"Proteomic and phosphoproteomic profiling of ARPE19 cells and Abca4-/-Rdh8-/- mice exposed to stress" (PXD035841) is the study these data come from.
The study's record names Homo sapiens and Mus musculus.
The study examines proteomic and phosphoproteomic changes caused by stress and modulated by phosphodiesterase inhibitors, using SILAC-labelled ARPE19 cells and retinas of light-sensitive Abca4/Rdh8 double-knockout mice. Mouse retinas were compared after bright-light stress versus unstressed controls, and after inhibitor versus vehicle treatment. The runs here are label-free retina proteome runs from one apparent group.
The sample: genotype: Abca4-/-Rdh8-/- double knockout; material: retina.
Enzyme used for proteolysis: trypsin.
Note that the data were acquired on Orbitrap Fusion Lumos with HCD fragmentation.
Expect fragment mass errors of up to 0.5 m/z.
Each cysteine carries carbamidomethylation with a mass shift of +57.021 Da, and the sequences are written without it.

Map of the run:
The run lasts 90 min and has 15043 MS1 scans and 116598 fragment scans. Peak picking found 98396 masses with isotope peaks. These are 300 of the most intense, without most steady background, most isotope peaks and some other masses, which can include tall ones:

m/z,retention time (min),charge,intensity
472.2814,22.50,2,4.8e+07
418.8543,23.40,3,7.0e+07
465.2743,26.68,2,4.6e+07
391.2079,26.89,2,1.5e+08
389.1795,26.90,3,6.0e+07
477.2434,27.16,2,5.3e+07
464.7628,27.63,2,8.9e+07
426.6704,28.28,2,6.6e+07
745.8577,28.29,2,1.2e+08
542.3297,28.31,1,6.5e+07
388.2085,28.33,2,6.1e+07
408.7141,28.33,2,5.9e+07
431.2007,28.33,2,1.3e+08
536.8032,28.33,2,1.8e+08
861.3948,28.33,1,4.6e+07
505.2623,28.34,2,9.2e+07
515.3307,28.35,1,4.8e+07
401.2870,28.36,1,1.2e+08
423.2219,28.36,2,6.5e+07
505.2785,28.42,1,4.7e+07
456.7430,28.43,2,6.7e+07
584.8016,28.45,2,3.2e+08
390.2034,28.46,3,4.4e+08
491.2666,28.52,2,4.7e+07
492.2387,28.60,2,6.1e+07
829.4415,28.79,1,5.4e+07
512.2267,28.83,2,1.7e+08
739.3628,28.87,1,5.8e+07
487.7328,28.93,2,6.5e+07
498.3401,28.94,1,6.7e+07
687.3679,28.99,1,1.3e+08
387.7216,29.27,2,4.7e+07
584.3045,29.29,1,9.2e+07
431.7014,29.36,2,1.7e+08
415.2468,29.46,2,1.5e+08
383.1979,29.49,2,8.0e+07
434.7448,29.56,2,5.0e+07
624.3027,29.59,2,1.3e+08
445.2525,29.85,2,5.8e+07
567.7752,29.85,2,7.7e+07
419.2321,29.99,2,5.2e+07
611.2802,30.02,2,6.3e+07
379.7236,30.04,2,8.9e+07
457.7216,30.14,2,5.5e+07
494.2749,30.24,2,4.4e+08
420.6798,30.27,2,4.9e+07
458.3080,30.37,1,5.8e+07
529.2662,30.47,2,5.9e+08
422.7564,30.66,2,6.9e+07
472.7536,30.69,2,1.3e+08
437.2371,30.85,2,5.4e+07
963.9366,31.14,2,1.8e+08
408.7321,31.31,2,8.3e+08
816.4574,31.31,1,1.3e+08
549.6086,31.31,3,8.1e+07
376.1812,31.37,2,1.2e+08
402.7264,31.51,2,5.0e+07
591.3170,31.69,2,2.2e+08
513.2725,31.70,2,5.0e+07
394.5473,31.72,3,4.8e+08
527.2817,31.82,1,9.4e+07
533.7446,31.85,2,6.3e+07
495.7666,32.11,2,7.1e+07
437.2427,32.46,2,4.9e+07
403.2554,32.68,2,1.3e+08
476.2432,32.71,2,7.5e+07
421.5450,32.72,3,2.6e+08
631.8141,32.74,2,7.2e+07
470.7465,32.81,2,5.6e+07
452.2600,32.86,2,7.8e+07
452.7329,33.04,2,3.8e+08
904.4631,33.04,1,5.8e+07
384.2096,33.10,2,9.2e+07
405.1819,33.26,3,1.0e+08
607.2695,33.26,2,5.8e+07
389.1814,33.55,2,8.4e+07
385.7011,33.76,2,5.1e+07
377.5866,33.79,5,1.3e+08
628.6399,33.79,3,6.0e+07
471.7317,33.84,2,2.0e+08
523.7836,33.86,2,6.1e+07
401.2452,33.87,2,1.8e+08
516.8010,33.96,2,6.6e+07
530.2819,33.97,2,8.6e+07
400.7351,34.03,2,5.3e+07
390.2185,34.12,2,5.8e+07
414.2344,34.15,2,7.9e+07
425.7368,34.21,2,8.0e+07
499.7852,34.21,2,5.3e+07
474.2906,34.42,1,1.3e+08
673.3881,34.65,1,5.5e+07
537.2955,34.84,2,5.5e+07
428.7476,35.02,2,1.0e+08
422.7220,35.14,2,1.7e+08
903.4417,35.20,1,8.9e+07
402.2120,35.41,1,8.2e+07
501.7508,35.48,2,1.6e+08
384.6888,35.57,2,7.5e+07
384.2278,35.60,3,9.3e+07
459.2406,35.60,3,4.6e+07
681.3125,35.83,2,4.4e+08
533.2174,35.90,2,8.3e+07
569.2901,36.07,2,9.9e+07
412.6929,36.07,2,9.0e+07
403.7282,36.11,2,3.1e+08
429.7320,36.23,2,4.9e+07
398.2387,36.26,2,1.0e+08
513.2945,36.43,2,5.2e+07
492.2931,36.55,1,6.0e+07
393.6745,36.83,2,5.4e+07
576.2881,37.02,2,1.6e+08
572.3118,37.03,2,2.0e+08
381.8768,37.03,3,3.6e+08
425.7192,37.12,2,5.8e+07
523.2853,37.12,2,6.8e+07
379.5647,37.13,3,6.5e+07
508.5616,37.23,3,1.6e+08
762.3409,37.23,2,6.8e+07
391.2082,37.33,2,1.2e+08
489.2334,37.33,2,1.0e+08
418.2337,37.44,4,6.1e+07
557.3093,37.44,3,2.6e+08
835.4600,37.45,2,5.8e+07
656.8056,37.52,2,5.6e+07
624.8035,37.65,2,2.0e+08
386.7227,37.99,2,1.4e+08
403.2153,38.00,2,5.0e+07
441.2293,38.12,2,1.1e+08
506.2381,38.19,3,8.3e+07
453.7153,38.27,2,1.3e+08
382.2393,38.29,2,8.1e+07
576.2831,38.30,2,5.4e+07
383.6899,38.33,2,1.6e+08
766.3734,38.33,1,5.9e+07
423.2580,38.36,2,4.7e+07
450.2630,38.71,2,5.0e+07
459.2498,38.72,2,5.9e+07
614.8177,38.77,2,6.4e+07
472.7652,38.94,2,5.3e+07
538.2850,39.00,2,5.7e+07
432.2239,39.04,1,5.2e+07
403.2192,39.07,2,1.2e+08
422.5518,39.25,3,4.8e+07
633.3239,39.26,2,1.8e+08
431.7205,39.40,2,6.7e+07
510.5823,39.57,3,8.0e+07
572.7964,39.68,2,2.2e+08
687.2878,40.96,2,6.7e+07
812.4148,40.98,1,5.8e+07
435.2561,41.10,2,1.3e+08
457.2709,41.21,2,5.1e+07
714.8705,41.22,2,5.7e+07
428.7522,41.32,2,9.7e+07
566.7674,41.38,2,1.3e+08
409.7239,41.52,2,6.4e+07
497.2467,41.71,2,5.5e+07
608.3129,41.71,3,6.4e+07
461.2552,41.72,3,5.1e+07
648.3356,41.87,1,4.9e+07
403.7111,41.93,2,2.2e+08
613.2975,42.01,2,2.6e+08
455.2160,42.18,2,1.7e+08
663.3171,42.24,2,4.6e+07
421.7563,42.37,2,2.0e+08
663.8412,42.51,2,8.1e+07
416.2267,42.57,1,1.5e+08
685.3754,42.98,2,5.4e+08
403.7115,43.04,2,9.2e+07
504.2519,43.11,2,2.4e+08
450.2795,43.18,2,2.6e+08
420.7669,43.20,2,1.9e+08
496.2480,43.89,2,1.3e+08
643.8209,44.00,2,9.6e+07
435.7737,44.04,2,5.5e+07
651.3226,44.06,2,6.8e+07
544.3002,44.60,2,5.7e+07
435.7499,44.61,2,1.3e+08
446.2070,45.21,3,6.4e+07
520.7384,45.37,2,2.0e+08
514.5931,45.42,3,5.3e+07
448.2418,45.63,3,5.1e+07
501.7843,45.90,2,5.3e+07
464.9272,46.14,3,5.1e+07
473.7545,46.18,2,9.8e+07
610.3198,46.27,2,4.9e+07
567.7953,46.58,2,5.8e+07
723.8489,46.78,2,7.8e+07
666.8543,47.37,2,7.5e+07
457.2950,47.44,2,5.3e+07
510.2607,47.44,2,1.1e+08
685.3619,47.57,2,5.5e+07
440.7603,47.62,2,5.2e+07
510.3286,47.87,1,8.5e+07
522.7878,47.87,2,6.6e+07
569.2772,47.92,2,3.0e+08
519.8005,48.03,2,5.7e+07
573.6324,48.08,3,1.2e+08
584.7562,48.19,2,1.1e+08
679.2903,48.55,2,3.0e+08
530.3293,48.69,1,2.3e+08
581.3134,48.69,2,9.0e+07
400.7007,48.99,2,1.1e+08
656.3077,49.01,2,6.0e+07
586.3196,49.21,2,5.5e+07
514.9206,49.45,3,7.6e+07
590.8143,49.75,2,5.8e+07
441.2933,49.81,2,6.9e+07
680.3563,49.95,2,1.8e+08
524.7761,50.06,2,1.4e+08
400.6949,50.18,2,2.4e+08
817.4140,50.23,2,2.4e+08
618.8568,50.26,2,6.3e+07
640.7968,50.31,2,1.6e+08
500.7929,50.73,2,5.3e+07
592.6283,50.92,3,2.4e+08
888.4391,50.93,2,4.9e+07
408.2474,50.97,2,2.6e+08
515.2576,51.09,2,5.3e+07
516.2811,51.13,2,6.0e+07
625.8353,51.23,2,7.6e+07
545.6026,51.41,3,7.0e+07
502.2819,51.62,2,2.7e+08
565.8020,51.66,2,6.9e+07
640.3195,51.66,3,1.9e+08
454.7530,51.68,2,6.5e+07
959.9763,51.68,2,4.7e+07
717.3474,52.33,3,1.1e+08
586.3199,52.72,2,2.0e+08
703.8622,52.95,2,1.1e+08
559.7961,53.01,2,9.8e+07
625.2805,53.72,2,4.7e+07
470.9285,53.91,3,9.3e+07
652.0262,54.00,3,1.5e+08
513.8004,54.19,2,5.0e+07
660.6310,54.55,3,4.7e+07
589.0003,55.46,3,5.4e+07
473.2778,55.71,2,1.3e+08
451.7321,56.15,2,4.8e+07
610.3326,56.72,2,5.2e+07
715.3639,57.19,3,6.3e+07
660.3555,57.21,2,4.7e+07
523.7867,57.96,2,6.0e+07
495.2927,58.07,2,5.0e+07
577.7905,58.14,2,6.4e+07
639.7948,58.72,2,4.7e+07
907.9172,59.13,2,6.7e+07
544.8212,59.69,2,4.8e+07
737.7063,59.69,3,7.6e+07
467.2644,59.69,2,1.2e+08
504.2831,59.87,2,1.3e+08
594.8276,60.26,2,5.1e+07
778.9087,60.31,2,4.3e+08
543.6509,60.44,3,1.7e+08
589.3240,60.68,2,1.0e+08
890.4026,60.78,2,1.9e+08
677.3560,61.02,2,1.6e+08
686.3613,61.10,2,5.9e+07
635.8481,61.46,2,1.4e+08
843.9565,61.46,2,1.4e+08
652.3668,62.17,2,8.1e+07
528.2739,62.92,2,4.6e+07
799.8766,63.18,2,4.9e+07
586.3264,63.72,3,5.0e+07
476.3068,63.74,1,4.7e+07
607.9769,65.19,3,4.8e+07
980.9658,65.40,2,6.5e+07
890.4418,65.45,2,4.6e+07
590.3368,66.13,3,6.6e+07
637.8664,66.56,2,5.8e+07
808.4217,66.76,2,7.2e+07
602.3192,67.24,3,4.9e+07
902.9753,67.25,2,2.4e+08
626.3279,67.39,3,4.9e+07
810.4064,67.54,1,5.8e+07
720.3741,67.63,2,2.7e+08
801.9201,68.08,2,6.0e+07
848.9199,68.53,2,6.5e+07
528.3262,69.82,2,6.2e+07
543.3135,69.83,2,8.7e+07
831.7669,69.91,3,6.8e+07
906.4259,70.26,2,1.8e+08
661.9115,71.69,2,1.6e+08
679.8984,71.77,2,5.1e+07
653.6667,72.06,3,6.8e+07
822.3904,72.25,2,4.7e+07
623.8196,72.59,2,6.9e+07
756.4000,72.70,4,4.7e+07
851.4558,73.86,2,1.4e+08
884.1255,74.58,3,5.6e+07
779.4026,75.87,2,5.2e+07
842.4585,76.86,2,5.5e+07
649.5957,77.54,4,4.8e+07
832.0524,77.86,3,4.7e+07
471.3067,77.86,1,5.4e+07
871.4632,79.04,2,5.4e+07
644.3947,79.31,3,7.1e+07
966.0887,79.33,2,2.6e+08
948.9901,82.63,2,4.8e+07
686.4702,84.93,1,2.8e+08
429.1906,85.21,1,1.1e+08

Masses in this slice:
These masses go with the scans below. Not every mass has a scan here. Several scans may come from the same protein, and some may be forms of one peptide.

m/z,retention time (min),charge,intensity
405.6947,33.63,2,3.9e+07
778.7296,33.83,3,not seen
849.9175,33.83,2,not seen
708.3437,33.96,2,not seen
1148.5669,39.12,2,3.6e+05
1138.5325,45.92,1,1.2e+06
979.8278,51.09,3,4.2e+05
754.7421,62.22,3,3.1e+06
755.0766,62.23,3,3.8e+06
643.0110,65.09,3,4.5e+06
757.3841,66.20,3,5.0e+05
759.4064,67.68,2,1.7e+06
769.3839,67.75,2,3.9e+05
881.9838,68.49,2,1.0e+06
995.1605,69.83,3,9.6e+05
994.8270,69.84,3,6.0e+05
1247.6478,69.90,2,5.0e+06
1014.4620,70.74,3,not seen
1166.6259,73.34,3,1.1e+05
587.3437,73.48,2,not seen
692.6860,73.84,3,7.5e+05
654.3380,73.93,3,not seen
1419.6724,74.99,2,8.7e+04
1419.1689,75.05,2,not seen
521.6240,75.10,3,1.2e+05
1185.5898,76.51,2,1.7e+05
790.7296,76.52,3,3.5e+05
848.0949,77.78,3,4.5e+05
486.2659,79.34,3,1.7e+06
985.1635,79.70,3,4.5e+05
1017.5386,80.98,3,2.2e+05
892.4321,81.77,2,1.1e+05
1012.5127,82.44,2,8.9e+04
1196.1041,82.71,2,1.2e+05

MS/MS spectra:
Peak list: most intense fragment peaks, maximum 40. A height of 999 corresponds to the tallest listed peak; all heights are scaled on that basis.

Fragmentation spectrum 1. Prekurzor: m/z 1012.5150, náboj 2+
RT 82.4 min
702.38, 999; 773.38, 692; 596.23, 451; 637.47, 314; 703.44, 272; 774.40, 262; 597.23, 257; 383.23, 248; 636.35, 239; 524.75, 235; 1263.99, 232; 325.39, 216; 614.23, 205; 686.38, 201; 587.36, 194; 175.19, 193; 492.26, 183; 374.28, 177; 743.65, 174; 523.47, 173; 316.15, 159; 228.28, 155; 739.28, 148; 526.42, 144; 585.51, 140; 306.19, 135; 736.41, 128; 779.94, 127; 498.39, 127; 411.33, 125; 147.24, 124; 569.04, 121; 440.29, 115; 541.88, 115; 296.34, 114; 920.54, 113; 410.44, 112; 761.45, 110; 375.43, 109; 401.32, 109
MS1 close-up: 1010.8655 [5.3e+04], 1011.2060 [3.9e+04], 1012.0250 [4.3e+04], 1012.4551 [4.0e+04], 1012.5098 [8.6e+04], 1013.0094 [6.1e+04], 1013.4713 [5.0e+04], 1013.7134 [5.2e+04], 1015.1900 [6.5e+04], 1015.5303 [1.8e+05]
Candidates: {"EEGLNAFYK[+43.0058]GVAPLWMR": "90%"}
Source protein: Solute carrier family 25 member 3 (Slc25a3, Q8VEM8)
Annotation: y1 175.19, y2 306.19, b3 316.15, a4 401.32, b4-H2O 411.33, y3 492.26, y4-H2O 587.36, b6-H2O 596.23, b6 614.23, y5 702.38, y5+i 703.44, b7 761.45, y6 773.38, y6+i 774.40

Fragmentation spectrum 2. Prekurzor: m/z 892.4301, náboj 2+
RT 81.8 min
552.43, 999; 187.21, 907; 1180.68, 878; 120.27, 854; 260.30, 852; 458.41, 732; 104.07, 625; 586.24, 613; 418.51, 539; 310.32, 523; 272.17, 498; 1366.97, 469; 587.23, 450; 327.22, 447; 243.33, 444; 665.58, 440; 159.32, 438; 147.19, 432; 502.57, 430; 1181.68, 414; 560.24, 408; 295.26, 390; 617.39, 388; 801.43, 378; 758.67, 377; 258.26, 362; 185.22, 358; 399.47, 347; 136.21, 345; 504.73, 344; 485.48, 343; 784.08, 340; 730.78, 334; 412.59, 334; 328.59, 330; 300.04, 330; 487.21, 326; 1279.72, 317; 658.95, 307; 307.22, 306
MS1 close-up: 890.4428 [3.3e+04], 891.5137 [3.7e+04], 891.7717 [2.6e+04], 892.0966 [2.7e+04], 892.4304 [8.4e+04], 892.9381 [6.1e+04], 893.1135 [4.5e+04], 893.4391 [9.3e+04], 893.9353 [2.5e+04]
Candidates: {"SAMQSVVDDWIELYK": "99%"}
Source protein: Cohesin subunit SA-1 (Stag1, Q9D3E6)
Annotation: imm. M 104.07, imm. Y 136.21, y1 147.19, b3-H2O 272.17, y2 310.32, b4 418.51, y4 552.43, y5 665.58, y9 1180.68, y9+i 1181.68, y10 1279.72, y11 1366.97

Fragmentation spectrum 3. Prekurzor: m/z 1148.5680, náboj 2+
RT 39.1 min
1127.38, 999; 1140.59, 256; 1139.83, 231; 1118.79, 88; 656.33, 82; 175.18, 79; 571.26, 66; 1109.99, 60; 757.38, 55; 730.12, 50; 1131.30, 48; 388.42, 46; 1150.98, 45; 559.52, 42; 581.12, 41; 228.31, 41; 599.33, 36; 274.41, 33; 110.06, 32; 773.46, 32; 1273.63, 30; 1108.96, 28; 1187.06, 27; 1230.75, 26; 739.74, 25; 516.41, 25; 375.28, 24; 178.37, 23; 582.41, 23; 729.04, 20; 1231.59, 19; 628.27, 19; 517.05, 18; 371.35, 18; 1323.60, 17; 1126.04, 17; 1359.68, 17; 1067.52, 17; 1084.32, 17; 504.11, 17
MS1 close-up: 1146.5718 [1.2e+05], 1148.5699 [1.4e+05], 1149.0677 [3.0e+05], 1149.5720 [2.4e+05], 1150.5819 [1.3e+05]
Candidates: {"LNFSHGTHEYHAETIK[+43.0058]NVR": "50%", "anything else": "50%"}
Source protein: Pyruvate kinase PKM (Pkm, P52480), if the peptide is right
Annotation: imm. H 110.06, y1 175.18, b2 228.31, y2 274.41, b3 375.28, y3 388.42, y4 559.52, a5 571.26, b5-NH3 582.41, b5 599.33, b6 656.33, b7 757.38, y6 773.46, parent-H2O^2 1139.83, y10 1273.63, b11 1323.60

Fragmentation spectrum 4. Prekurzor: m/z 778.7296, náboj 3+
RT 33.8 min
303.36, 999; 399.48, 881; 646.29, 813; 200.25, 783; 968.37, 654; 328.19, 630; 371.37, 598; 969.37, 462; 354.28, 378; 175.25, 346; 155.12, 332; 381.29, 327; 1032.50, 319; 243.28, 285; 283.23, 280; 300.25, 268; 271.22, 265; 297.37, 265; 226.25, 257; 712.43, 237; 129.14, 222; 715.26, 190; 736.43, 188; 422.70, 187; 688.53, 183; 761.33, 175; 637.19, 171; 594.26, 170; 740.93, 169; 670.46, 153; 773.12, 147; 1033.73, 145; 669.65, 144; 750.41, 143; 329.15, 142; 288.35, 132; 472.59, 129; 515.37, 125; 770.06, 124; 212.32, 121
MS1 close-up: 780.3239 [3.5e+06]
Candidates: {"GAAAGAPSGSGAHGVSGVVGGGSAPDKR": "90%"}
Source protein: BTB/POZ domain-containing protein KCTD8 (Kctd8, Q50H33)
Annotation: b2 129.14, y1 175.25, b3 200.25, a4 243.28, b4 271.22, a5 300.25, y2 303.36, b5 328.19, b6-H2O 381.29, y10^2 472.59, y4 515.37, y22^3 646.29, y7-H2O or y25^3 712.43, y26^3 736.43, parent-H2O^3 773.12, y22^2 968.37, y24^2 1032.50

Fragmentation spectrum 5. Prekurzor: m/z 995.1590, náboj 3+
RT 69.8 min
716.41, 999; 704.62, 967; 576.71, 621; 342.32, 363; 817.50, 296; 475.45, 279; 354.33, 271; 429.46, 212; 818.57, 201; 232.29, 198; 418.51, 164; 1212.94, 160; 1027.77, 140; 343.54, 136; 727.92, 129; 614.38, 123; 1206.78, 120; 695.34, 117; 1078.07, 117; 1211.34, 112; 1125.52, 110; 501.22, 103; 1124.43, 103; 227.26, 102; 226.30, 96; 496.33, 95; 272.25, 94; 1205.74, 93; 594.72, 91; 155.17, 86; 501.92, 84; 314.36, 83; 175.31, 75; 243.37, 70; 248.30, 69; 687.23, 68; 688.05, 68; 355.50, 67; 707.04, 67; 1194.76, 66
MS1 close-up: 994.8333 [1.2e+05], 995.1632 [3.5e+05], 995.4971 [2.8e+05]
Candidates: {"GLTMLDHEQVSPEDPGAQ[+0.9840]FLIQTGSVGR": "75%", "GLTMLDHEQVSPEDPGAQFLIQTGSVGR via the M+1 peak": "15%"}
Source protein: SUMO-activating enzyme subunit 1 (Sae1, Q9R1T2)
Annotation, assuming the first: y1 175.31, y2 232.29, b3 272.25, y3-NH3 314.36, y4 418.51, y5 475.45, y6 576.71, y7 704.62, y14^2 716.41, y8 817.50, y8+i 818.57, b19^2 1027.77, b11-NH3 1194.76, y11 1206.78

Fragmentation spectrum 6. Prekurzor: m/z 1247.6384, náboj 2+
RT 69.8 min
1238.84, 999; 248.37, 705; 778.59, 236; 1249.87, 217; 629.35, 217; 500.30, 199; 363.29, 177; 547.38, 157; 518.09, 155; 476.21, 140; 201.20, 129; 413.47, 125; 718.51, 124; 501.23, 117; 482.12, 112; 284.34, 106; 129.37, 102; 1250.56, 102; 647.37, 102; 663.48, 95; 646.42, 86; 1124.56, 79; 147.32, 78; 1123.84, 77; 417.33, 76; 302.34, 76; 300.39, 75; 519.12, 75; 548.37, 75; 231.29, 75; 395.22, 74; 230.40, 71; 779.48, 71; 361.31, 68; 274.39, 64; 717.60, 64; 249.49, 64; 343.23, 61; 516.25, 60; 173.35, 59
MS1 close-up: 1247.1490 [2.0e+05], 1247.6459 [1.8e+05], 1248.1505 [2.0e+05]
Candidates: {"EATESFASDPILYRPVAVALDTK via the M+1 peak": "60%", "EATESFASDPILYR[+0.9840]PVAVALDTK": "5%", "anything else": "35%"}
A deamidated peptide is hard to tell from a heavier isotope of the unmodified one.
Source protein: Pyruvate kinase PKM (Pkm, P52480), if the peptide is right
Annotation, assuming the first: y1-H2O 129.37, y1 147.32, a2 173.35, b2 201.20, y2-H2O 230.40, y2-NH3 231.29, y2 248.37, a3 274.39, b3-H2O 284.34, b3 302.34, y3 363.29, b4-H2O 413.47, y4 476.21, b5-H2O 500.30, b5 518.09, y5 547.38, y5+i 548.37, y6-NH3 629.35, y6 646.42, b6-H2O 647.37, y7 717.60, b7-H2O 718.51, y14^2 778.59, b21^2 1123.84

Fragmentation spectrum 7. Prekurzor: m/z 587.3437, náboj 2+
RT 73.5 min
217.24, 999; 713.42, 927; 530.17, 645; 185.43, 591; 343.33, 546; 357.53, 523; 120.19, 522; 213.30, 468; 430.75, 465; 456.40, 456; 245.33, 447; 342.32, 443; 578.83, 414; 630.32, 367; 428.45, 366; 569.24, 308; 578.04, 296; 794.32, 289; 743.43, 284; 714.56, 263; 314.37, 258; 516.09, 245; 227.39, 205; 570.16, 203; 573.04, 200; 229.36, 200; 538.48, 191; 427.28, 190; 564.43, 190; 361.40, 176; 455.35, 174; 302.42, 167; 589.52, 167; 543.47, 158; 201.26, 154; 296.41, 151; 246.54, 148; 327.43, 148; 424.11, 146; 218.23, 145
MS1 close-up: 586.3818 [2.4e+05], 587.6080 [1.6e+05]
Candidates: {"LVTFPWAALR": "90%"}
Source protein: Leucine-rich repeat, immunoglobulin-like domain and transmembrane domain-containing protein 1 (Lrit1, Q8K099)
Annotation: imm. F 120.19, a2 185.43, b2 213.30, b3-H2O 296.41, b3 314.37, y6^2 357.53, parent-H2O^2 578.83, y6 713.42, y6+i 714.56

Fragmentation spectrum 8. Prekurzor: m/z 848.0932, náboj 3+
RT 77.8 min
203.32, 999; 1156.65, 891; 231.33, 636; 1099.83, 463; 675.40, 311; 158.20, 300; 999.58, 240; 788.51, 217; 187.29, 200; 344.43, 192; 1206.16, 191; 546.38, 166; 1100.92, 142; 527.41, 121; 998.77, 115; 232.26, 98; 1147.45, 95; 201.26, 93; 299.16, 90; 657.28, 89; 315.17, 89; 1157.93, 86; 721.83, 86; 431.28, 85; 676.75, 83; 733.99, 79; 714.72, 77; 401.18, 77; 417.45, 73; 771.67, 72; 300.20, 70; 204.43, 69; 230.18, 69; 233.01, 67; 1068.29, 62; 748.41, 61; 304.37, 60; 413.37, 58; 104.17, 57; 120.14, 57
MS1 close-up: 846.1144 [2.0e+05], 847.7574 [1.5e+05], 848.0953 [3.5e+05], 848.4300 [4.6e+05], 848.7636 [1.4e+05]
Candidates: {"MVISNPAATHQ[+0.9840]DIDFLIEEIER": "55%", "MVISNPAATHQDIDFLIEEIER via the M+1 peak": "20%", "MVISN[+0.9840]PAATHQDIDFLIEEIER": "5%", "anything else": "20%"}
Source protein: Glutamate decarboxylase 2 (Gad2, P48320), if the peptide is right
Annotation, assuming the first: imm. F 120.14, y1-NH3 158.20, a2 203.32, b2 231.33, y2 304.37, b3 344.43, b4-H2O 413.37, y3 417.45, b4 431.28, b5-H2O 527.41, y4 546.38, y5 675.40, y19^3 733.99, y6 788.51, y19^2 1099.83, y20^2 1156.65, y21^2 1206.16

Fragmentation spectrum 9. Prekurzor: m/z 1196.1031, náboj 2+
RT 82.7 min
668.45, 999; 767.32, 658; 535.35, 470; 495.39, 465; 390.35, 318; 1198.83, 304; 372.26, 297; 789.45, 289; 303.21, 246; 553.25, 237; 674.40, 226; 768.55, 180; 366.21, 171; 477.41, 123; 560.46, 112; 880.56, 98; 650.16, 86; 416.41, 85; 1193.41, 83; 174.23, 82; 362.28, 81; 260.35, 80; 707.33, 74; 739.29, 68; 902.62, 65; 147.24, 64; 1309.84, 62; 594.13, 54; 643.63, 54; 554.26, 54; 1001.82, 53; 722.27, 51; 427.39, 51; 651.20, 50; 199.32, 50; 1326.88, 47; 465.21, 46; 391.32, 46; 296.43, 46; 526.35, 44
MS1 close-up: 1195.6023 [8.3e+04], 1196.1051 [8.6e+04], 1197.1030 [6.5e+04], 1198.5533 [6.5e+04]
Candidates: {"[+43.0058]-MESYDVIANQPVVIDNGSGVIK": "35%", "anything else": "65%"}
Source protein: Alpha-centractin (Actr1a, P61164), if the peptide is right
Annotation: y2 260.35, y4 416.41, a4 526.35, b4 554.26, y6 560.46, y7 674.40, y8 789.45, y9 902.62, y10 1001.82

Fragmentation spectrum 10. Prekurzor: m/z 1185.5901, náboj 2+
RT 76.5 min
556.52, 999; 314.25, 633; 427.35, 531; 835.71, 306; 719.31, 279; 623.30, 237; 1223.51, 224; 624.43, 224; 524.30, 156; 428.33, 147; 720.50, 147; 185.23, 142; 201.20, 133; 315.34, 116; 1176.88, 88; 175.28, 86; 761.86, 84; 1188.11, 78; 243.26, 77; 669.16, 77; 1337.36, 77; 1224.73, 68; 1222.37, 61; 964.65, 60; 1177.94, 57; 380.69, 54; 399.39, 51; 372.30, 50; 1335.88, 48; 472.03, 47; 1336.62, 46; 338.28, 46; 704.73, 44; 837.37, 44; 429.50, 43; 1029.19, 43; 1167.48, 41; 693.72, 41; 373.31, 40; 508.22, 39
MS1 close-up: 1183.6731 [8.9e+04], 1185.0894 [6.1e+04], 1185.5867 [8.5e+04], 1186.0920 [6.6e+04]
Candidates: {"[+43.0058]-AAELEYESVLCVKPDVSVYR": "80%", "anything else": "20%"}
Source protein: Adaptin ear-binding coat-associated protein 1 (Necap1, Q9CR95), if the peptide is right
Annotation: y1 175.28, y2 338.28, y4 524.30, y5 623.30, y13^2 761.86, y7 835.71, parent-H2O^2 1176.88, y11 1335.88

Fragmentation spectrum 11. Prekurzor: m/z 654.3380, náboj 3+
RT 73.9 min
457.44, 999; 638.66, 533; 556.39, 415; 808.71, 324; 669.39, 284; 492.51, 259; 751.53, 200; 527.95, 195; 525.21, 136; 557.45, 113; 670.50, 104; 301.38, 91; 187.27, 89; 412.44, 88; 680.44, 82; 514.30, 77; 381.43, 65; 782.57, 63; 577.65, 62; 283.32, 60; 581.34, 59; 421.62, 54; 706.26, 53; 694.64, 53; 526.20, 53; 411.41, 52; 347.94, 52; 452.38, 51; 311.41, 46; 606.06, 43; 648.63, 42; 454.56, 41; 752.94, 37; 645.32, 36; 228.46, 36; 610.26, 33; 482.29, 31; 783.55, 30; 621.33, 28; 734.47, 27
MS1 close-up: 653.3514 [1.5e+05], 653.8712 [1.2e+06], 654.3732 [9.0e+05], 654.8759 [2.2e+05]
Candidates: {"PITSDPTEAAAVGAVEASFK": "90%"}
Source protein: Pyruvate kinase PKM (Pkm, P52480)
Annotation: y4 452.38, b10^2 492.51, b5 514.30, y11^2 525.21, b11^2 527.95, y5 581.34, b13^2 606.06, y6 680.44, y7-NH3 734.47, y7 751.53, y8 808.71

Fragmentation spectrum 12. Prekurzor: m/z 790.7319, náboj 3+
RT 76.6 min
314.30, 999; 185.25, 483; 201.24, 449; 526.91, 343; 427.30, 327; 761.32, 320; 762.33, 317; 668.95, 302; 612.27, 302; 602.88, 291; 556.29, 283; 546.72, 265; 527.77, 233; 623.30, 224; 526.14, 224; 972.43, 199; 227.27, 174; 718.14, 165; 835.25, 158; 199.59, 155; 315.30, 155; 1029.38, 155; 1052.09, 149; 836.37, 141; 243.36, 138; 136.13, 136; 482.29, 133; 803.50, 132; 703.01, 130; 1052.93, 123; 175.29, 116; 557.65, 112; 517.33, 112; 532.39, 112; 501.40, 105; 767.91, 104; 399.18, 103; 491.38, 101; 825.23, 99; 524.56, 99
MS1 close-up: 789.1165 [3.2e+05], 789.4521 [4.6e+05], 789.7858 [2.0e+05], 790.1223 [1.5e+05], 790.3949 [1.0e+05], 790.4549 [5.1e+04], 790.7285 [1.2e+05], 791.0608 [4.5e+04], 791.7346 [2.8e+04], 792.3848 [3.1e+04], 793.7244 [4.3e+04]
Candidates: {"[+43.0058]-AAELEYESVLCVKPDVSVYR": "80%", "anything else": "20%"}
Source protein: Adaptin ear-binding coat-associated protein 1 (Necap1, Q9CR95), if the peptide is right
Annotation: imm. Y 136.13, y1 175.29, y8^2 482.29, y10-H2O^2 602.88, y10^2 612.27, y5 623.30, y12^2 718.14, y13^2 761.32, y7 835.25, y16^2 972.43

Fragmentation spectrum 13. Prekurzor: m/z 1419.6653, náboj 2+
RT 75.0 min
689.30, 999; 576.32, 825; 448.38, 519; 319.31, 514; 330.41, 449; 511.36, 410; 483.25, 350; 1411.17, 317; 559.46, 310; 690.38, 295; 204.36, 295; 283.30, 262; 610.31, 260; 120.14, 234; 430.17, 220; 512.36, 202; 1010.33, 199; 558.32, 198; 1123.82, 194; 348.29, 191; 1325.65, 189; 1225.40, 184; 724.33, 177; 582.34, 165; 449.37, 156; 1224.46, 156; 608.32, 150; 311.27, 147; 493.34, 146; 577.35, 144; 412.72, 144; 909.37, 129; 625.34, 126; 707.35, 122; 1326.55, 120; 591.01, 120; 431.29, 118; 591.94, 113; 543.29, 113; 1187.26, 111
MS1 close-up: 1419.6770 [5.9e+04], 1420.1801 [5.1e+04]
Candidates: {"VTFYVNEN[+0.9840]GQCSLTTITGYLQEDGK": "65%", "VTFYVNENGQCSLTTITGYLQEDGK via the M+1 peak": "20%", "VTFYVNENGQ[+0.9840]CSLTTITGYLQEDGK": "10%"}
Source protein: Odorant-binding protein 1a (Obp1a, Q9D3H2)
Annotation, assuming the first: imm. F 120.14, y2 204.36, y3 319.31, b3-H2O 330.41, b3 348.29, y4-H2O 430.17, y4 448.38, y4+i 449.37, a4 483.25, b4-H2O 493.34, b4 511.36, y5-H2O 558.32, y5 576.32, y5+i 577.35, a5 582.34, b5 610.31, y6 689.30, y6+i 690.38, b6-NH3 707.35, b6 724.33, y8 909.37, y9 1010.33, y10 1123.82, y11 1224.46, y12 1325.65, y12+i 1326.55

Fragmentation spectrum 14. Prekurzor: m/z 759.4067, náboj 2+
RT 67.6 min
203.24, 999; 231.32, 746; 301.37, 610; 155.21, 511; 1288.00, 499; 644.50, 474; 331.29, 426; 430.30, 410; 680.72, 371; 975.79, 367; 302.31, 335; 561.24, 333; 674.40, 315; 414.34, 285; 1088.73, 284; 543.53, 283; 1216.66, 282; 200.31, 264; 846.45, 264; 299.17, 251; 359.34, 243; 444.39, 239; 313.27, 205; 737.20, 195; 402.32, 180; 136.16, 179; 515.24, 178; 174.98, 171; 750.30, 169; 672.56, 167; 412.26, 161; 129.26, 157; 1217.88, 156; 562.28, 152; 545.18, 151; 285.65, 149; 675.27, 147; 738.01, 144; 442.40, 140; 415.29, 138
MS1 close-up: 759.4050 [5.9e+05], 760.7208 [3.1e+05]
Candidates: {"VMAGALEGDLFIGPK": "50%", "VMAGALEGDIFIGPK": "50%"}
The I/L forms fit the peaks equally well.
Source protein: Alpha-centractin (Actr1a, P61164) (or a close relative)
Annotation, assuming the first: y1-H2O 129.26, a2 203.24, b2 231.32, y3 301.37, a4 331.29, b4 359.34, a5 402.32, b5-H2O 412.26, y4 414.34, b5 430.30, a6 515.24, b6 or y5-H2O 543.53, y10^2 545.18, y5 561.24, y5+i 562.28, y13^2 644.50, b7 672.56, y6 674.40, y6+i 675.27, parent-H2O^2 750.30, y8 846.45, y9 975.79, y10 1088.73, y12 1216.66, y13 1288.00

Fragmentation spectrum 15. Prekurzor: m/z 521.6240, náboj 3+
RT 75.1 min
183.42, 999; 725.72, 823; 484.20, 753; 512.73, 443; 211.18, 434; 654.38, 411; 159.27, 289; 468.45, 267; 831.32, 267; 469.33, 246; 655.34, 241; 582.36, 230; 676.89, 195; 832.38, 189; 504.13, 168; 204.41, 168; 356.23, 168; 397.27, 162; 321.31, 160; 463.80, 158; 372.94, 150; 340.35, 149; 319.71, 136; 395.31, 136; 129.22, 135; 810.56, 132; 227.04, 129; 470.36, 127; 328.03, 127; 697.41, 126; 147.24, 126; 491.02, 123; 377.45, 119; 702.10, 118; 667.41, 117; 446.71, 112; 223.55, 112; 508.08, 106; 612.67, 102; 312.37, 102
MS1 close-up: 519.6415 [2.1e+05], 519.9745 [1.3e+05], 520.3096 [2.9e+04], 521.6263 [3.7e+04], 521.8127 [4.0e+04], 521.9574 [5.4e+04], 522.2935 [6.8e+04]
Candidates: {"LPEELLDVWAHLK": "99%"}
Source protein: Leucine-rich repeat, immunoglobulin-like domain and transmembrane domain-containing protein 1 (Lrit1, Q8K099)
Annotation: y1 147.24, imm. W 159.27, b2 211.18, y8^3 or y5^2 328.03, b3 340.35, y6^2 377.45, y3 397.27, y4 468.45, y12^3 484.20, b5 582.36, y10^2 612.67, y5 654.38, y11^2 676.89, y12^2 725.72, b7 810.56

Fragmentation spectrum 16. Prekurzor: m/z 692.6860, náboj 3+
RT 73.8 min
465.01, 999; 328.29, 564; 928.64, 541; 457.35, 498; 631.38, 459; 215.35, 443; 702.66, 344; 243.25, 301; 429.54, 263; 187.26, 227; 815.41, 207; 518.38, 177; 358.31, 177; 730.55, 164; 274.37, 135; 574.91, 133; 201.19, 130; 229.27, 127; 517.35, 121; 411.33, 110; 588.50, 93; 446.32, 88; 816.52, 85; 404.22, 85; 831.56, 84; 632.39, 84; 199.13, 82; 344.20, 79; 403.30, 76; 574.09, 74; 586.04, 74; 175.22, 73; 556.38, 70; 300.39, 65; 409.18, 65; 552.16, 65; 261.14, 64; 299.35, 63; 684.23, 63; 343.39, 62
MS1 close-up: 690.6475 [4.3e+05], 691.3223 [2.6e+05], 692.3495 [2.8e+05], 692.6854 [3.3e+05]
Candidates: {"TIQQCCENILLNAAWLK via the M+1 peak": "50%", "TIQ[+0.9840]QCCENILLNAAWLK": "25%", "TIQQ[+0.9840]CCENILLNAAWLK": "10%", "anything else": "15%"}
Source protein: Puromycin-sensitive aminopeptidase (Npepps, Q11011)
Annotation, assuming the first: a2 187.26, b2 215.35, y2-NH3 243.25, b3 343.39, y3 446.32, y8^2 465.01, y4 517.35, y5 588.50, b5 631.38, b5+i 632.39, y6 702.66, y7 or b14^2 815.41, y8 928.64

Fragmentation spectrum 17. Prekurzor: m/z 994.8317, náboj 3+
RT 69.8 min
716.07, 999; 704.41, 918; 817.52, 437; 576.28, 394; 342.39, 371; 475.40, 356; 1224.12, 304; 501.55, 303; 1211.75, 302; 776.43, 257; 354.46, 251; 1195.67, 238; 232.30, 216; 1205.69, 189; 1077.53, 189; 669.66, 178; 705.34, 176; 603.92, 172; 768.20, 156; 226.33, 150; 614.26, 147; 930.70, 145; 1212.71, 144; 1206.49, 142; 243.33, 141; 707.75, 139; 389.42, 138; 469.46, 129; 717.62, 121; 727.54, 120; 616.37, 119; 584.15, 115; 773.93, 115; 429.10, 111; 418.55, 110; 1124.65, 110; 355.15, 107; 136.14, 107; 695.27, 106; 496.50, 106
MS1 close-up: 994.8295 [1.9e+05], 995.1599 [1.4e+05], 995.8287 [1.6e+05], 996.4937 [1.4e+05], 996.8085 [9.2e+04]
Candidates: {"GLTMLDHEQVSPEDPGAQFLIQTGSVGR": "90%"}
Source protein: SUMO-activating enzyme subunit 1 (Sae1, Q9R1T2)
Annotation: y2 232.30, y5 475.40, y6 576.28, y7 704.41, y7+i 705.34, y14^2 716.07, y8 817.52, y9 930.70, y10 1077.53, b10 1124.65, y11 1205.69, y11+i 1206.49, b11 1211.75, b11+i 1212.71

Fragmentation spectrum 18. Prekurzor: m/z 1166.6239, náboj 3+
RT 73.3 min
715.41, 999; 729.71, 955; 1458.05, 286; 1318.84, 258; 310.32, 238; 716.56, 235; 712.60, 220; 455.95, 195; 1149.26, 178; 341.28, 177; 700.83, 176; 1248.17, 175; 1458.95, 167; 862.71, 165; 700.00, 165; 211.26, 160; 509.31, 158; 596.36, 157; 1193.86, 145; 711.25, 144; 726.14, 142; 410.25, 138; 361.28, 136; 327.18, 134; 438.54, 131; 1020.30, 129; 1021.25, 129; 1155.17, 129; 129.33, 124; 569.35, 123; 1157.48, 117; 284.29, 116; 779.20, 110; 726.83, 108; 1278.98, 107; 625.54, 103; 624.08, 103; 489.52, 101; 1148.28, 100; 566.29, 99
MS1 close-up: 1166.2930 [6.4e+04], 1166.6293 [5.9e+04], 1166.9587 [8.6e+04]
Candidates: {"IKQESNQIGPEGGILSSTTVPLVQASFPEGALTK via the M+1 peak": "55%", "IKQESNQIGPEGGILSSTTVPLVQ[+0.9840]ASFPEGALTK": "10%", "IKQESN[+0.9840]QIGPEGGILSSTTVPLVQASFPEGALTK": "10%", "IKQ[+0.9840]ESNQIGPEGGILSSTTVPLVQASFPEGALTK": "5%", "anything else": "20%"}
Source protein: Ankyrin-3 (Ank3, G5E8K5), if the peptide is right
Annotation, assuming the first: y1-H2O 129.33, y3 361.28, y5 489.52, b5-NH3 569.35, y7 715.41, y7+i 716.56, b14^2 726.83, y14^2 729.71, y15^2 779.20, y8 862.71, y26^2 1278.98, y14 1458.05, y14+i 1458.95

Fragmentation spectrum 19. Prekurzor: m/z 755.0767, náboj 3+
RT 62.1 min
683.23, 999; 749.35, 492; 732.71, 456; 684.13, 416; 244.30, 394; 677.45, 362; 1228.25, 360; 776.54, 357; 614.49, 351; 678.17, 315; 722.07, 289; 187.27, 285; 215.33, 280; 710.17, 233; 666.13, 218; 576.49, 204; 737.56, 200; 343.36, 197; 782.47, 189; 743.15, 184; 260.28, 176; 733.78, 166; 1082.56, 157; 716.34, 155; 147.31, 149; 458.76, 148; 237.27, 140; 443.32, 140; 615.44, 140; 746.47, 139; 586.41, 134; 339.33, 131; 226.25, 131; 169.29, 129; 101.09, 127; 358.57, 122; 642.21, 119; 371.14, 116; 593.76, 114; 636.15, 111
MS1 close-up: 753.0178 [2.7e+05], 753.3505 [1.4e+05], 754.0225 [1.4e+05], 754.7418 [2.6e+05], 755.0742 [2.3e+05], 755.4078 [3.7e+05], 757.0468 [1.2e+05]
Candidates: {"VDQDQNVVHPQLLSLTSQLK via the M+1 peak": "80%", "VDQDQNVVHPQ[+0.9840]LLSLTSQLK": "10%", "anything else": "10%"}
A deamidated peptide is hard to tell from a heavier isotope of the unmodified one.
Source protein: Solute carrier family 12 member 5 (Slc12a5, Q91V14)
Annotation, assuming the first: y1 147.31, a2 187.27, b2 215.33, y2 260.28, b3 343.36, y5 576.49, b5 586.41, y11^2 614.49, y12^2 683.23, y19^3 722.07, y13^2 732.71, y7 776.54, y19^2 1082.56

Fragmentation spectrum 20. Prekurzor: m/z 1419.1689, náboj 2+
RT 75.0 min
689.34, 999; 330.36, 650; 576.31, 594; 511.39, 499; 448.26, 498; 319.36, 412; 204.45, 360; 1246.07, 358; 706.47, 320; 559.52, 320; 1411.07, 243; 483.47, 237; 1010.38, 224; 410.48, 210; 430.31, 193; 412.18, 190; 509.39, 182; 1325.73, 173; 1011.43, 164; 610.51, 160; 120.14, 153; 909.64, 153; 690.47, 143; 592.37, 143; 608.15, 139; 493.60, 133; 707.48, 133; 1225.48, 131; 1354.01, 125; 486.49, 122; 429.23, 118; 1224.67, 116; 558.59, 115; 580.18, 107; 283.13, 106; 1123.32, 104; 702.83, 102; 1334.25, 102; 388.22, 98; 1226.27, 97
Candidates: {"VTFYVNENGQCSLTTITGYLQEDGK": "99%"}
Source protein: Odorant-binding protein 1a (Obp1a, Q9D3H2)
Annotation: imm. F 120.14, y2 204.45, y3 319.36, b3-H2O 330.36, y4-H2O 430.31, y4 448.26, a4 483.47, b4 511.39, y5 576.31, b5-H2O 592.37, b5 610.51, y6 689.34, y6+i 690.47, b6-H2O 706.47, y8 909.64, y9 1010.38, y9+i 1011.43, y11 1224.67, y22^2 1246.07, y12 1325.73, parent-NH3^2 1411.07

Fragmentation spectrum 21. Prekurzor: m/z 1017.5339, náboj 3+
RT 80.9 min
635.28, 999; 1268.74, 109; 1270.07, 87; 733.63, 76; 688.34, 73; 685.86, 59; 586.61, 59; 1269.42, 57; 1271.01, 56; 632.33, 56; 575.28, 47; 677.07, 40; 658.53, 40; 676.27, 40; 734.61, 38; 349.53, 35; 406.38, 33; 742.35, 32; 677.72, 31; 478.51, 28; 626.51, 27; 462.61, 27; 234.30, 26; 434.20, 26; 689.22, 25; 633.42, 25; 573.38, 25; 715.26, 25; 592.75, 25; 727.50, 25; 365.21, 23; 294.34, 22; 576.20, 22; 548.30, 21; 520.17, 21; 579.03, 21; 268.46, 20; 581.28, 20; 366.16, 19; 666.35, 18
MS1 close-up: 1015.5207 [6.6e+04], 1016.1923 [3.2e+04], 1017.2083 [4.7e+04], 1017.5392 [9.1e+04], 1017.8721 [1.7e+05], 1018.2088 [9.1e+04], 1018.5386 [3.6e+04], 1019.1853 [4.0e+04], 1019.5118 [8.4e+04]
Candidates: {"NFSGAASTSLLGPPPGLLTPPVATDLSQNAR via the M+1 peak": "25%", "NFSGAASTSLLGPPPGLLTPPVATDLSQN[+0.9840]AR": "20%", "NFSGAASTSLLGPPPGLLTPPVATDLSQ[+0.9840]NAR": "15%", "NFSGAASTSLLGPPPGLLTPPVATDLSQNAR[+0.9840]": "5%", "anything else": "35%"}
Source protein: Cell cycle and apoptosis regulator protein 2 (Ccar2, Q8VDP4), if the peptide is right
Annotation, assuming the first: a2 234.30, b4 406.38, b6 548.30, y5 575.28, y5+i 576.20, b7 635.28, y6 688.34, y6+i 689.22, y12 1268.74

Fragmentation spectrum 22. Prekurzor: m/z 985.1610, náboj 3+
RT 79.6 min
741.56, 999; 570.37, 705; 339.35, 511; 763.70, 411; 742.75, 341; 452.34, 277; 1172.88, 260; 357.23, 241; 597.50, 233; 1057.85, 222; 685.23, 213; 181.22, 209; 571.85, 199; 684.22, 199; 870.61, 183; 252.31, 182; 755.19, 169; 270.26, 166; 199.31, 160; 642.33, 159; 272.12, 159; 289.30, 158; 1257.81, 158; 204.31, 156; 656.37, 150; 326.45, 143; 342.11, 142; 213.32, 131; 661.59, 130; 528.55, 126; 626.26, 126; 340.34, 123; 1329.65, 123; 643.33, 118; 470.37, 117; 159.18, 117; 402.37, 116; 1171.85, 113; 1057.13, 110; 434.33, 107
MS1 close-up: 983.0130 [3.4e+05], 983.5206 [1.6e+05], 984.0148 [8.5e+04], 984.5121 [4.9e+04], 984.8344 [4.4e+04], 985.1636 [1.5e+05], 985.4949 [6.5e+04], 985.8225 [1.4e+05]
Candidates: {"LDLWNLNNDTEVPTASISVEGNPALNR via the M+1 peak": "20%", "LDLWNLNN[+0.9840]DTEVPTASISVEGNPALNR": "20%", "LDLWN[+0.9840]LNNDTEVPTASISVEGNPALNR": "15%", "LDLWNLN[+0.9840]NDTEVPTASISVEGNPALNR": "15%", "anything else": "30%"}
Source protein: Cytoplasmic dynein 1 intermediate chain 2 (Dync1i2, O88487), if the peptide is right
Annotation, assuming the first: imm. W 159.18, y2-NH3 272.12, y2 289.30, b3 342.11, y3 402.37, y5 570.37, b5 642.33, y6 684.22, y7 741.56, y7+i 742.75, y15^2 763.70, y8 870.61

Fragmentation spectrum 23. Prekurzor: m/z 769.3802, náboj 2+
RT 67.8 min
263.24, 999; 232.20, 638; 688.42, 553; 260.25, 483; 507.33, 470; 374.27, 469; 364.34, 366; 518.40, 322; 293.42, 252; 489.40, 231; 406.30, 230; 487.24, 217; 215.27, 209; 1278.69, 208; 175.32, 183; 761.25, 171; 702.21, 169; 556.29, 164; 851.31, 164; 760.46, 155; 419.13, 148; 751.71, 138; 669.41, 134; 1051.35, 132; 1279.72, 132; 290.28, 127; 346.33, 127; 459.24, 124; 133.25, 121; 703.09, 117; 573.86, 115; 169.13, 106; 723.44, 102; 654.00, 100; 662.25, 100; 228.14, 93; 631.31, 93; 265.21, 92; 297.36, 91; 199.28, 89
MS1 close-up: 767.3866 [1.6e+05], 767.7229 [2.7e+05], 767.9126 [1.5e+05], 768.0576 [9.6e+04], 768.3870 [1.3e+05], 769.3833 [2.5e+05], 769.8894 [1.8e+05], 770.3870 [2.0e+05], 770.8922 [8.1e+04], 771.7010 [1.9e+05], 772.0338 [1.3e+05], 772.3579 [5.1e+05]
Candidates: {"CVNLSLYGIVEDR": "90%"}
Source protein: Cell cycle and apoptosis regulator protein 2 (Ccar2, Q8VDP4)
Annotation: a1 133.25, y1 175.32, a2 232.20, b2 260.25, y2 290.28, a3 346.33, b3 374.27, y3 419.13, a4 459.24, b4 487.24, y4 518.40, b5-H2O 556.29, y5 631.31, b6-H2O 669.41, y6 688.42, parent-H2O^2 760.46, parent-NH3^2 761.25, y7 851.31, y9 1051.35, y11 1278.69, y11+i 1279.72

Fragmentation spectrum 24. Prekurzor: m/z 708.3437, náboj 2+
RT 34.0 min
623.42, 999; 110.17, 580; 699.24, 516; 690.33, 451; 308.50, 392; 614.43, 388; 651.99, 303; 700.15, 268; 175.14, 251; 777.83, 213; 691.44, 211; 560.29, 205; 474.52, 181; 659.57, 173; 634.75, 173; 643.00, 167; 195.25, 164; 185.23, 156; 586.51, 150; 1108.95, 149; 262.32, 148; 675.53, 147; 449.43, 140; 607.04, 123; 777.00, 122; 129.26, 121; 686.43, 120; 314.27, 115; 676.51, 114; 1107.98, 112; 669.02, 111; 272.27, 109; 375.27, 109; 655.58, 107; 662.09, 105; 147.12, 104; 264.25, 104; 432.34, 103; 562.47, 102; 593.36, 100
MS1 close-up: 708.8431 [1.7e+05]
Candidates: {"LGHSEDSSEVLSR": "99%"}
Source protein: Leucine-rich repeat, immunoglobulin-like domain and transmembrane domain-containing protein 1 (Lrit1, Q8K099)
Annotation: imm. H 110.17, y1 175.14, y2 262.32, b3 308.50, y3 375.27, y4 474.52, y5-NH3 586.51, y11-H2O^2 614.43, y11^2 623.42, y12^2 651.99, y6 690.33, y6+i 691.44, parent-H2O^2 699.24, y7 777.83

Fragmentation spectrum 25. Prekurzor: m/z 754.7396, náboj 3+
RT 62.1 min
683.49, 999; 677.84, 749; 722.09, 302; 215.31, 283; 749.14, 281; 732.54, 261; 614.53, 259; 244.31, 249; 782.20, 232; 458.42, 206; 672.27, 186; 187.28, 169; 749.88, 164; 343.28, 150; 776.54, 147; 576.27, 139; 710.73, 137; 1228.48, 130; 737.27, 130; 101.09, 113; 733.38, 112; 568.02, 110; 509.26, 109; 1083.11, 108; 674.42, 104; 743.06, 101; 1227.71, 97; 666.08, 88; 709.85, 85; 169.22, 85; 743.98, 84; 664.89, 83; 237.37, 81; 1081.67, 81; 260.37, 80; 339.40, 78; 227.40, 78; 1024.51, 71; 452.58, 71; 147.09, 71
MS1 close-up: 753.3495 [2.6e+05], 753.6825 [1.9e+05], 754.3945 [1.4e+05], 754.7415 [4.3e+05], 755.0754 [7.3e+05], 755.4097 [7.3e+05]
Candidates: {"VDQDQNVVHPQLLSLTSQLK": "99%"}
Source protein: Solute carrier family 12 member 5 (Slc12a5, Q91V14)
Annotation: y1 147.09, a2 187.28, b2 215.31, y2 260.37, b3 343.28, b4 or y4-NH3 458.42, y5 576.27, y11^2 614.53, y19^3 722.09, y13^2 732.54, parent-H2O^3 749.14, y7 776.54, y14^2 782.20, y18^2 1024.51, y11 1227.71

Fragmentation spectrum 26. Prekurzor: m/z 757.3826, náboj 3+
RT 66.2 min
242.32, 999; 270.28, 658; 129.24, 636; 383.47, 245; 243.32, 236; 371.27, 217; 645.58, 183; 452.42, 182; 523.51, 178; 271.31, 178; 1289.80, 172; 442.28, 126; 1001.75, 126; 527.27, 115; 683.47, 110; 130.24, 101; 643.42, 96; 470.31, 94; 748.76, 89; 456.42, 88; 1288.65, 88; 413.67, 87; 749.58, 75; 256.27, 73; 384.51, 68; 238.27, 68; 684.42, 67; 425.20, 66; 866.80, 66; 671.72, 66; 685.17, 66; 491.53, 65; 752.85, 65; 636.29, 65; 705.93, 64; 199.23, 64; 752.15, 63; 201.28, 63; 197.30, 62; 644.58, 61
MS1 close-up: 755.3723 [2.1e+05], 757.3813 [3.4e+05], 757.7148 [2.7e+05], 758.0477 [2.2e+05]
Candidates: {"GTVLAEDQLAQM[+15.9949]SKQLDMFK via the M+1 peak": "60%", "GTVLAEDQLAQMSKQLDM[+15.9949]FK via the M+1 peak": "5%", "anything else": "35%"}
Same sequence; the site is what is uncertain.
Source protein: Vacuolar-sorting protein SNF8 (Snf8, Q9CZ28), if the peptide is right
Annotation, assuming the first: y1-H2O 129.24, b4 371.27, y3 425.20, b5 442.28

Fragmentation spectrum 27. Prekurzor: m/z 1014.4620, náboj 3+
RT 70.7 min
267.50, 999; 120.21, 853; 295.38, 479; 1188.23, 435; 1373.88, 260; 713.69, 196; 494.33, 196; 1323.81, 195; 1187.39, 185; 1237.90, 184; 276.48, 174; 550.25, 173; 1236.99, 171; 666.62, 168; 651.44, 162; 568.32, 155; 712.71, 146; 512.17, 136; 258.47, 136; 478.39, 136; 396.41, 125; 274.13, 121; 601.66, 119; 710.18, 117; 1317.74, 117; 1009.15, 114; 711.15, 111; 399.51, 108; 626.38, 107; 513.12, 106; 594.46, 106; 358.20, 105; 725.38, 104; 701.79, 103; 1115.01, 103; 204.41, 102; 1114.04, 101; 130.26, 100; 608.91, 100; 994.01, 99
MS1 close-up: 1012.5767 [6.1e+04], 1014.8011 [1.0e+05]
Candidates: {"FFTGDVFGYHGYTFAN[+0.9840]LGEHEFVEEK": "60%", "FFTGDVFGYHGYTFANLGEHEFVEEK via the M+1 peak": "25%", "anything else": "15%"}
A deamidated peptide is hard to tell from a heavier isotope of the unmodified one.
Source protein: SUMO-activating enzyme subunit 1 (Sae1, Q9R1T2)
Annotation, assuming the first: imm. F 120.21, y1-NH3 130.26, y2-H2O 258.47, a2 267.50, y2 276.48, b2 295.38, b3 396.41, b5 568.32, y10^2 608.91, y5 651.44, y11^2 666.62, b21-H2O^2 1187.39, y20^2 1188.23, y21^2 1237.90, y23^2 1323.81

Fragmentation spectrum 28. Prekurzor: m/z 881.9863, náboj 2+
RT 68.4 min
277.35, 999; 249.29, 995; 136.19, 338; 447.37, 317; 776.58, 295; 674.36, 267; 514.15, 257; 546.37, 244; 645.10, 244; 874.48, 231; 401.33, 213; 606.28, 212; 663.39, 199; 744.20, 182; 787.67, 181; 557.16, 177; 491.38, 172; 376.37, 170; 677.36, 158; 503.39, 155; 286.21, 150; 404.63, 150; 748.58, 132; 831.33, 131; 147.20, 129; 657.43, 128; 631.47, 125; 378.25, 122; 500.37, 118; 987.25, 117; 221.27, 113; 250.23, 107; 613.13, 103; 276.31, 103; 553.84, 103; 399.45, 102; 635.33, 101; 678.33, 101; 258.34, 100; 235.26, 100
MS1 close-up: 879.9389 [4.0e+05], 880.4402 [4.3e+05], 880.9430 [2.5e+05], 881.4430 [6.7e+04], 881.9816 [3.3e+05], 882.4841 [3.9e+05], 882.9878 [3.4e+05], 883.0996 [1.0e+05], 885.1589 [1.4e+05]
Candidates: {"IYVDDGLISLQVK[+43.0058]EK": "90%"}
Source protein: Pyruvate kinase PKM (Pkm, P52480)
Annotation: imm. Y 136.19, y1 147.20, a2 249.29, y2-H2O 258.34, y2 276.31, b2 277.35, b3 376.37, y3 447.37, b4 491.38, y4 546.37, b5 606.28, a6 635.33, y5-NH3 657.43, b6 663.39, y5 674.36, y13^2 744.20, b7 776.58, y6 787.67, y7 874.48

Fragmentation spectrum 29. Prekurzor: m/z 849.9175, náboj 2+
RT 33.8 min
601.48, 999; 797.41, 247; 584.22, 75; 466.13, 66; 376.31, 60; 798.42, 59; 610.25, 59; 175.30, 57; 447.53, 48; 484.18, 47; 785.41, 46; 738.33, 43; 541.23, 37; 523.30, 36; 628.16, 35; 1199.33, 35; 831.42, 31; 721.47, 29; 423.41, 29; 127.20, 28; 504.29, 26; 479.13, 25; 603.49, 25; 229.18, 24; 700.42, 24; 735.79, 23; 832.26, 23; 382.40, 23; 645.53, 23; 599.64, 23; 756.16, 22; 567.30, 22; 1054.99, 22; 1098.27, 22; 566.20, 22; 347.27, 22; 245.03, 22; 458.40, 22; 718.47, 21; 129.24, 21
Candidates: {"[+43.0058]-KGGGGTGSGAEPVPGASNR": "55%", "K[+43.0058]GGGGTGSGAEPVPGASNR": "30%", "anything else": "15%"}
Same sequence; the site is what is uncertain.
Source protein: Protein unc-119 homolog A (Unc119, Q9Z2R6)
Annotation, assuming the first: y1 175.30, b2 229.18, y3 376.31, b5-H2O 382.40, b6-NH3 484.18, y5 504.29, b7-NH3 541.23, y6 601.48, b8 645.53, y7 700.42, y8 797.41, y8+i 798.42

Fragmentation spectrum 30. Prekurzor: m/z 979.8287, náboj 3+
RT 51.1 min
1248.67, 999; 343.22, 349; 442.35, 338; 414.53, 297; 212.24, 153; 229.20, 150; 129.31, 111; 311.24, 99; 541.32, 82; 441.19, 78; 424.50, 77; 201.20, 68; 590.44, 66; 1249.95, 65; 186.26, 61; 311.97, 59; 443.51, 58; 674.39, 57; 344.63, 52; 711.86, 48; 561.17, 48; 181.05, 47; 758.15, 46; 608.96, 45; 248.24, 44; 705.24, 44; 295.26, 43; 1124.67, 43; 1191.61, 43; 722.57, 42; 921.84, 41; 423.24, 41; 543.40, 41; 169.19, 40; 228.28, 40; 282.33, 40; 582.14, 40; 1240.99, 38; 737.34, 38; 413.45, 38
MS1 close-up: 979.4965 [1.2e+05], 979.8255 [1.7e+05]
Candidates: {"MPNVPNTQPAIMKPTEEHPAYTQITK via the M+1 peak": "50%", "MPNVPN[+0.9840]TQPAIMKPTEEHPAYTQITK": "25%", "MPNVPNTQ[+0.9840]PAIMKPTEEHPAYTQITK": "10%", "anything else": "15%"}
Source protein: Secretory carrier-associated membrane protein 1 (Scamp1, Q8K021)
Annotation, assuming the first: y1-H2O 129.31, a2 201.20, b2-NH3 212.24, b2 229.20, y2 248.24, b3 343.22, b4 442.35, b4+i 443.51, y5 590.44, b13^2 711.86, b7-NH3 737.34, y13^2 758.15

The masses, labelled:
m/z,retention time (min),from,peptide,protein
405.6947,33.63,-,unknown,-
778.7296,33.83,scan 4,GAAAGAPSGSGAHGVSGVVGGGSAPDKR,Kctd8
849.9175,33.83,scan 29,[+43.0058]-KGGGGTGSGAEPVPGASNR (site uncertain),Unc119
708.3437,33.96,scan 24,LGHSEDSSEVLSR,Lrit1
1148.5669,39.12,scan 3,LNFSHGTHEYHAETIK[+43.0058]NVR (uncertain),"Pkm, if the peptide is right"
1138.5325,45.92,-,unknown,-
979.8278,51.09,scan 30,MPNVPNTQPAIMKPTEEHPAYTQITK via the M+1 peak (modification uncertain),Scamp1
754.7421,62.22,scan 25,VDQDQNVVHPQLLSLTSQLK,Slc12a5
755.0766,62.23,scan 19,VDQDQNVVHPQLLSLTSQLK via the M+1 peak (uncertain),Slc12a5
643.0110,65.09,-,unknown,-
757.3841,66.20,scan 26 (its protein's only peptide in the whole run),GTVLAEDQLAQM[+15.9949]SKQLDMFK via the M+1 peak (uncertain),"Snf8, if the peptide is right (rests on one peptide)"
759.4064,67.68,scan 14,VMAGALEGDLFIGPK (I or L uncertain),Actr1a (or a close relative)
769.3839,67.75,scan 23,CVNLSLYGIVEDR,Ccar2
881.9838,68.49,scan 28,IYVDDGLISLQVK[+43.0058]EK,Pkm
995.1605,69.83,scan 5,GLTMLDHEQVSPEDPGAQ[+0.9840]FLIQTGSVGR (modification uncertain),Sae1
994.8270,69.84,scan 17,GLTMLDHEQVSPEDPGAQFLIQTGSVGR,Sae1
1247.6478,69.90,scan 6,EATESFASDPILYRPVAVALDTK via the M+1 peak (uncertain),"Pkm, if the peptide is right"
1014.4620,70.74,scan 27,FFTGDVFGYHGYTFAN[+0.9840]LGEHEFVEEK (uncertain),Sae1
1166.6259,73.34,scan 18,IKQESNQIGPEGGILSSTTVPLVQASFPEGALTK via the M+1 peak (uncertain),"Ank3, if the peptide is right"
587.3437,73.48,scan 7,LVTFPWAALR,Lrit1
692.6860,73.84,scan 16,TIQQCCENILLNAAWLK via the M+1 peak (modification uncertain),Npepps
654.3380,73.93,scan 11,PITSDPTEAAAVGAVEASFK,Pkm
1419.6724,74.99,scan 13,VTFYVNEN[+0.9840]GQCSLTTITGYLQEDGK (modification uncertain),Obp1a
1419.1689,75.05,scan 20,VTFYVNENGQCSLTTITGYLQEDGK,Obp1a
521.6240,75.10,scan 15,LPEELLDVWAHLK,Lrit1
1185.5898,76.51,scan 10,[+43.0058]-AAELEYESVLCVKPDVSVYR (uncertain),"Necap1, if the peptide is right"
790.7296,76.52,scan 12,[+43.0058]-AAELEYESVLCVKPDVSVYR (uncertain),"Necap1, if the peptide is right"
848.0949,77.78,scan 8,MVISNPAATHQ[+0.9840]DIDFLIEEIER (uncertain),"Gad2, if the peptide is right"
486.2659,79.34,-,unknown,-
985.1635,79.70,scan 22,LDLWNLNNDTEVPTASISVEGNPALNR via the M+1 peak (only a guess),"Dync1i2, if the peptide is right"
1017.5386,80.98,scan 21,NFSGAASTSLLGPPPGLLTPPVATDLSQNAR via the M+1 peak (only a guess),"Ccar2, if the peptide is right"
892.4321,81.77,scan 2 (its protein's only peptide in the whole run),SAMQSVVDDWIELYK,Stag1 (rests on one peptide)
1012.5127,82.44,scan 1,EEGLNAFYK[+43.0058]GVAPLWMR,Slc25a3
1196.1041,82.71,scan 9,[+43.0058]-MESYDVIANQPVVIDNGSGVIK (only a guess),"Actr1a, if the peptide is right"

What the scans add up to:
- Scans 5, 17 and 27: 2 peptides of SUMO-activating enzyme subunit 1 (Sae1, Q9R1T2). These scans cover residues 66-93 and 157-182 of its 350 residues.
- Scans 7, 15 and 24: 3 peptides of Leucine-rich repeat, immunoglobulin-like domain and transmembrane domain-containing protein 1 (Lrit1, Q8K099). These scans cover residues 119-128, 170-182 and 578-590 of its 624 residues.
- Scans 11 and 28: 2 peptides of Pyruvate kinase PKM (Pkm, P52480). These scans cover residues 174-188 and 403-422 of its 531 residues. Scans 3 and 6 may belong here too.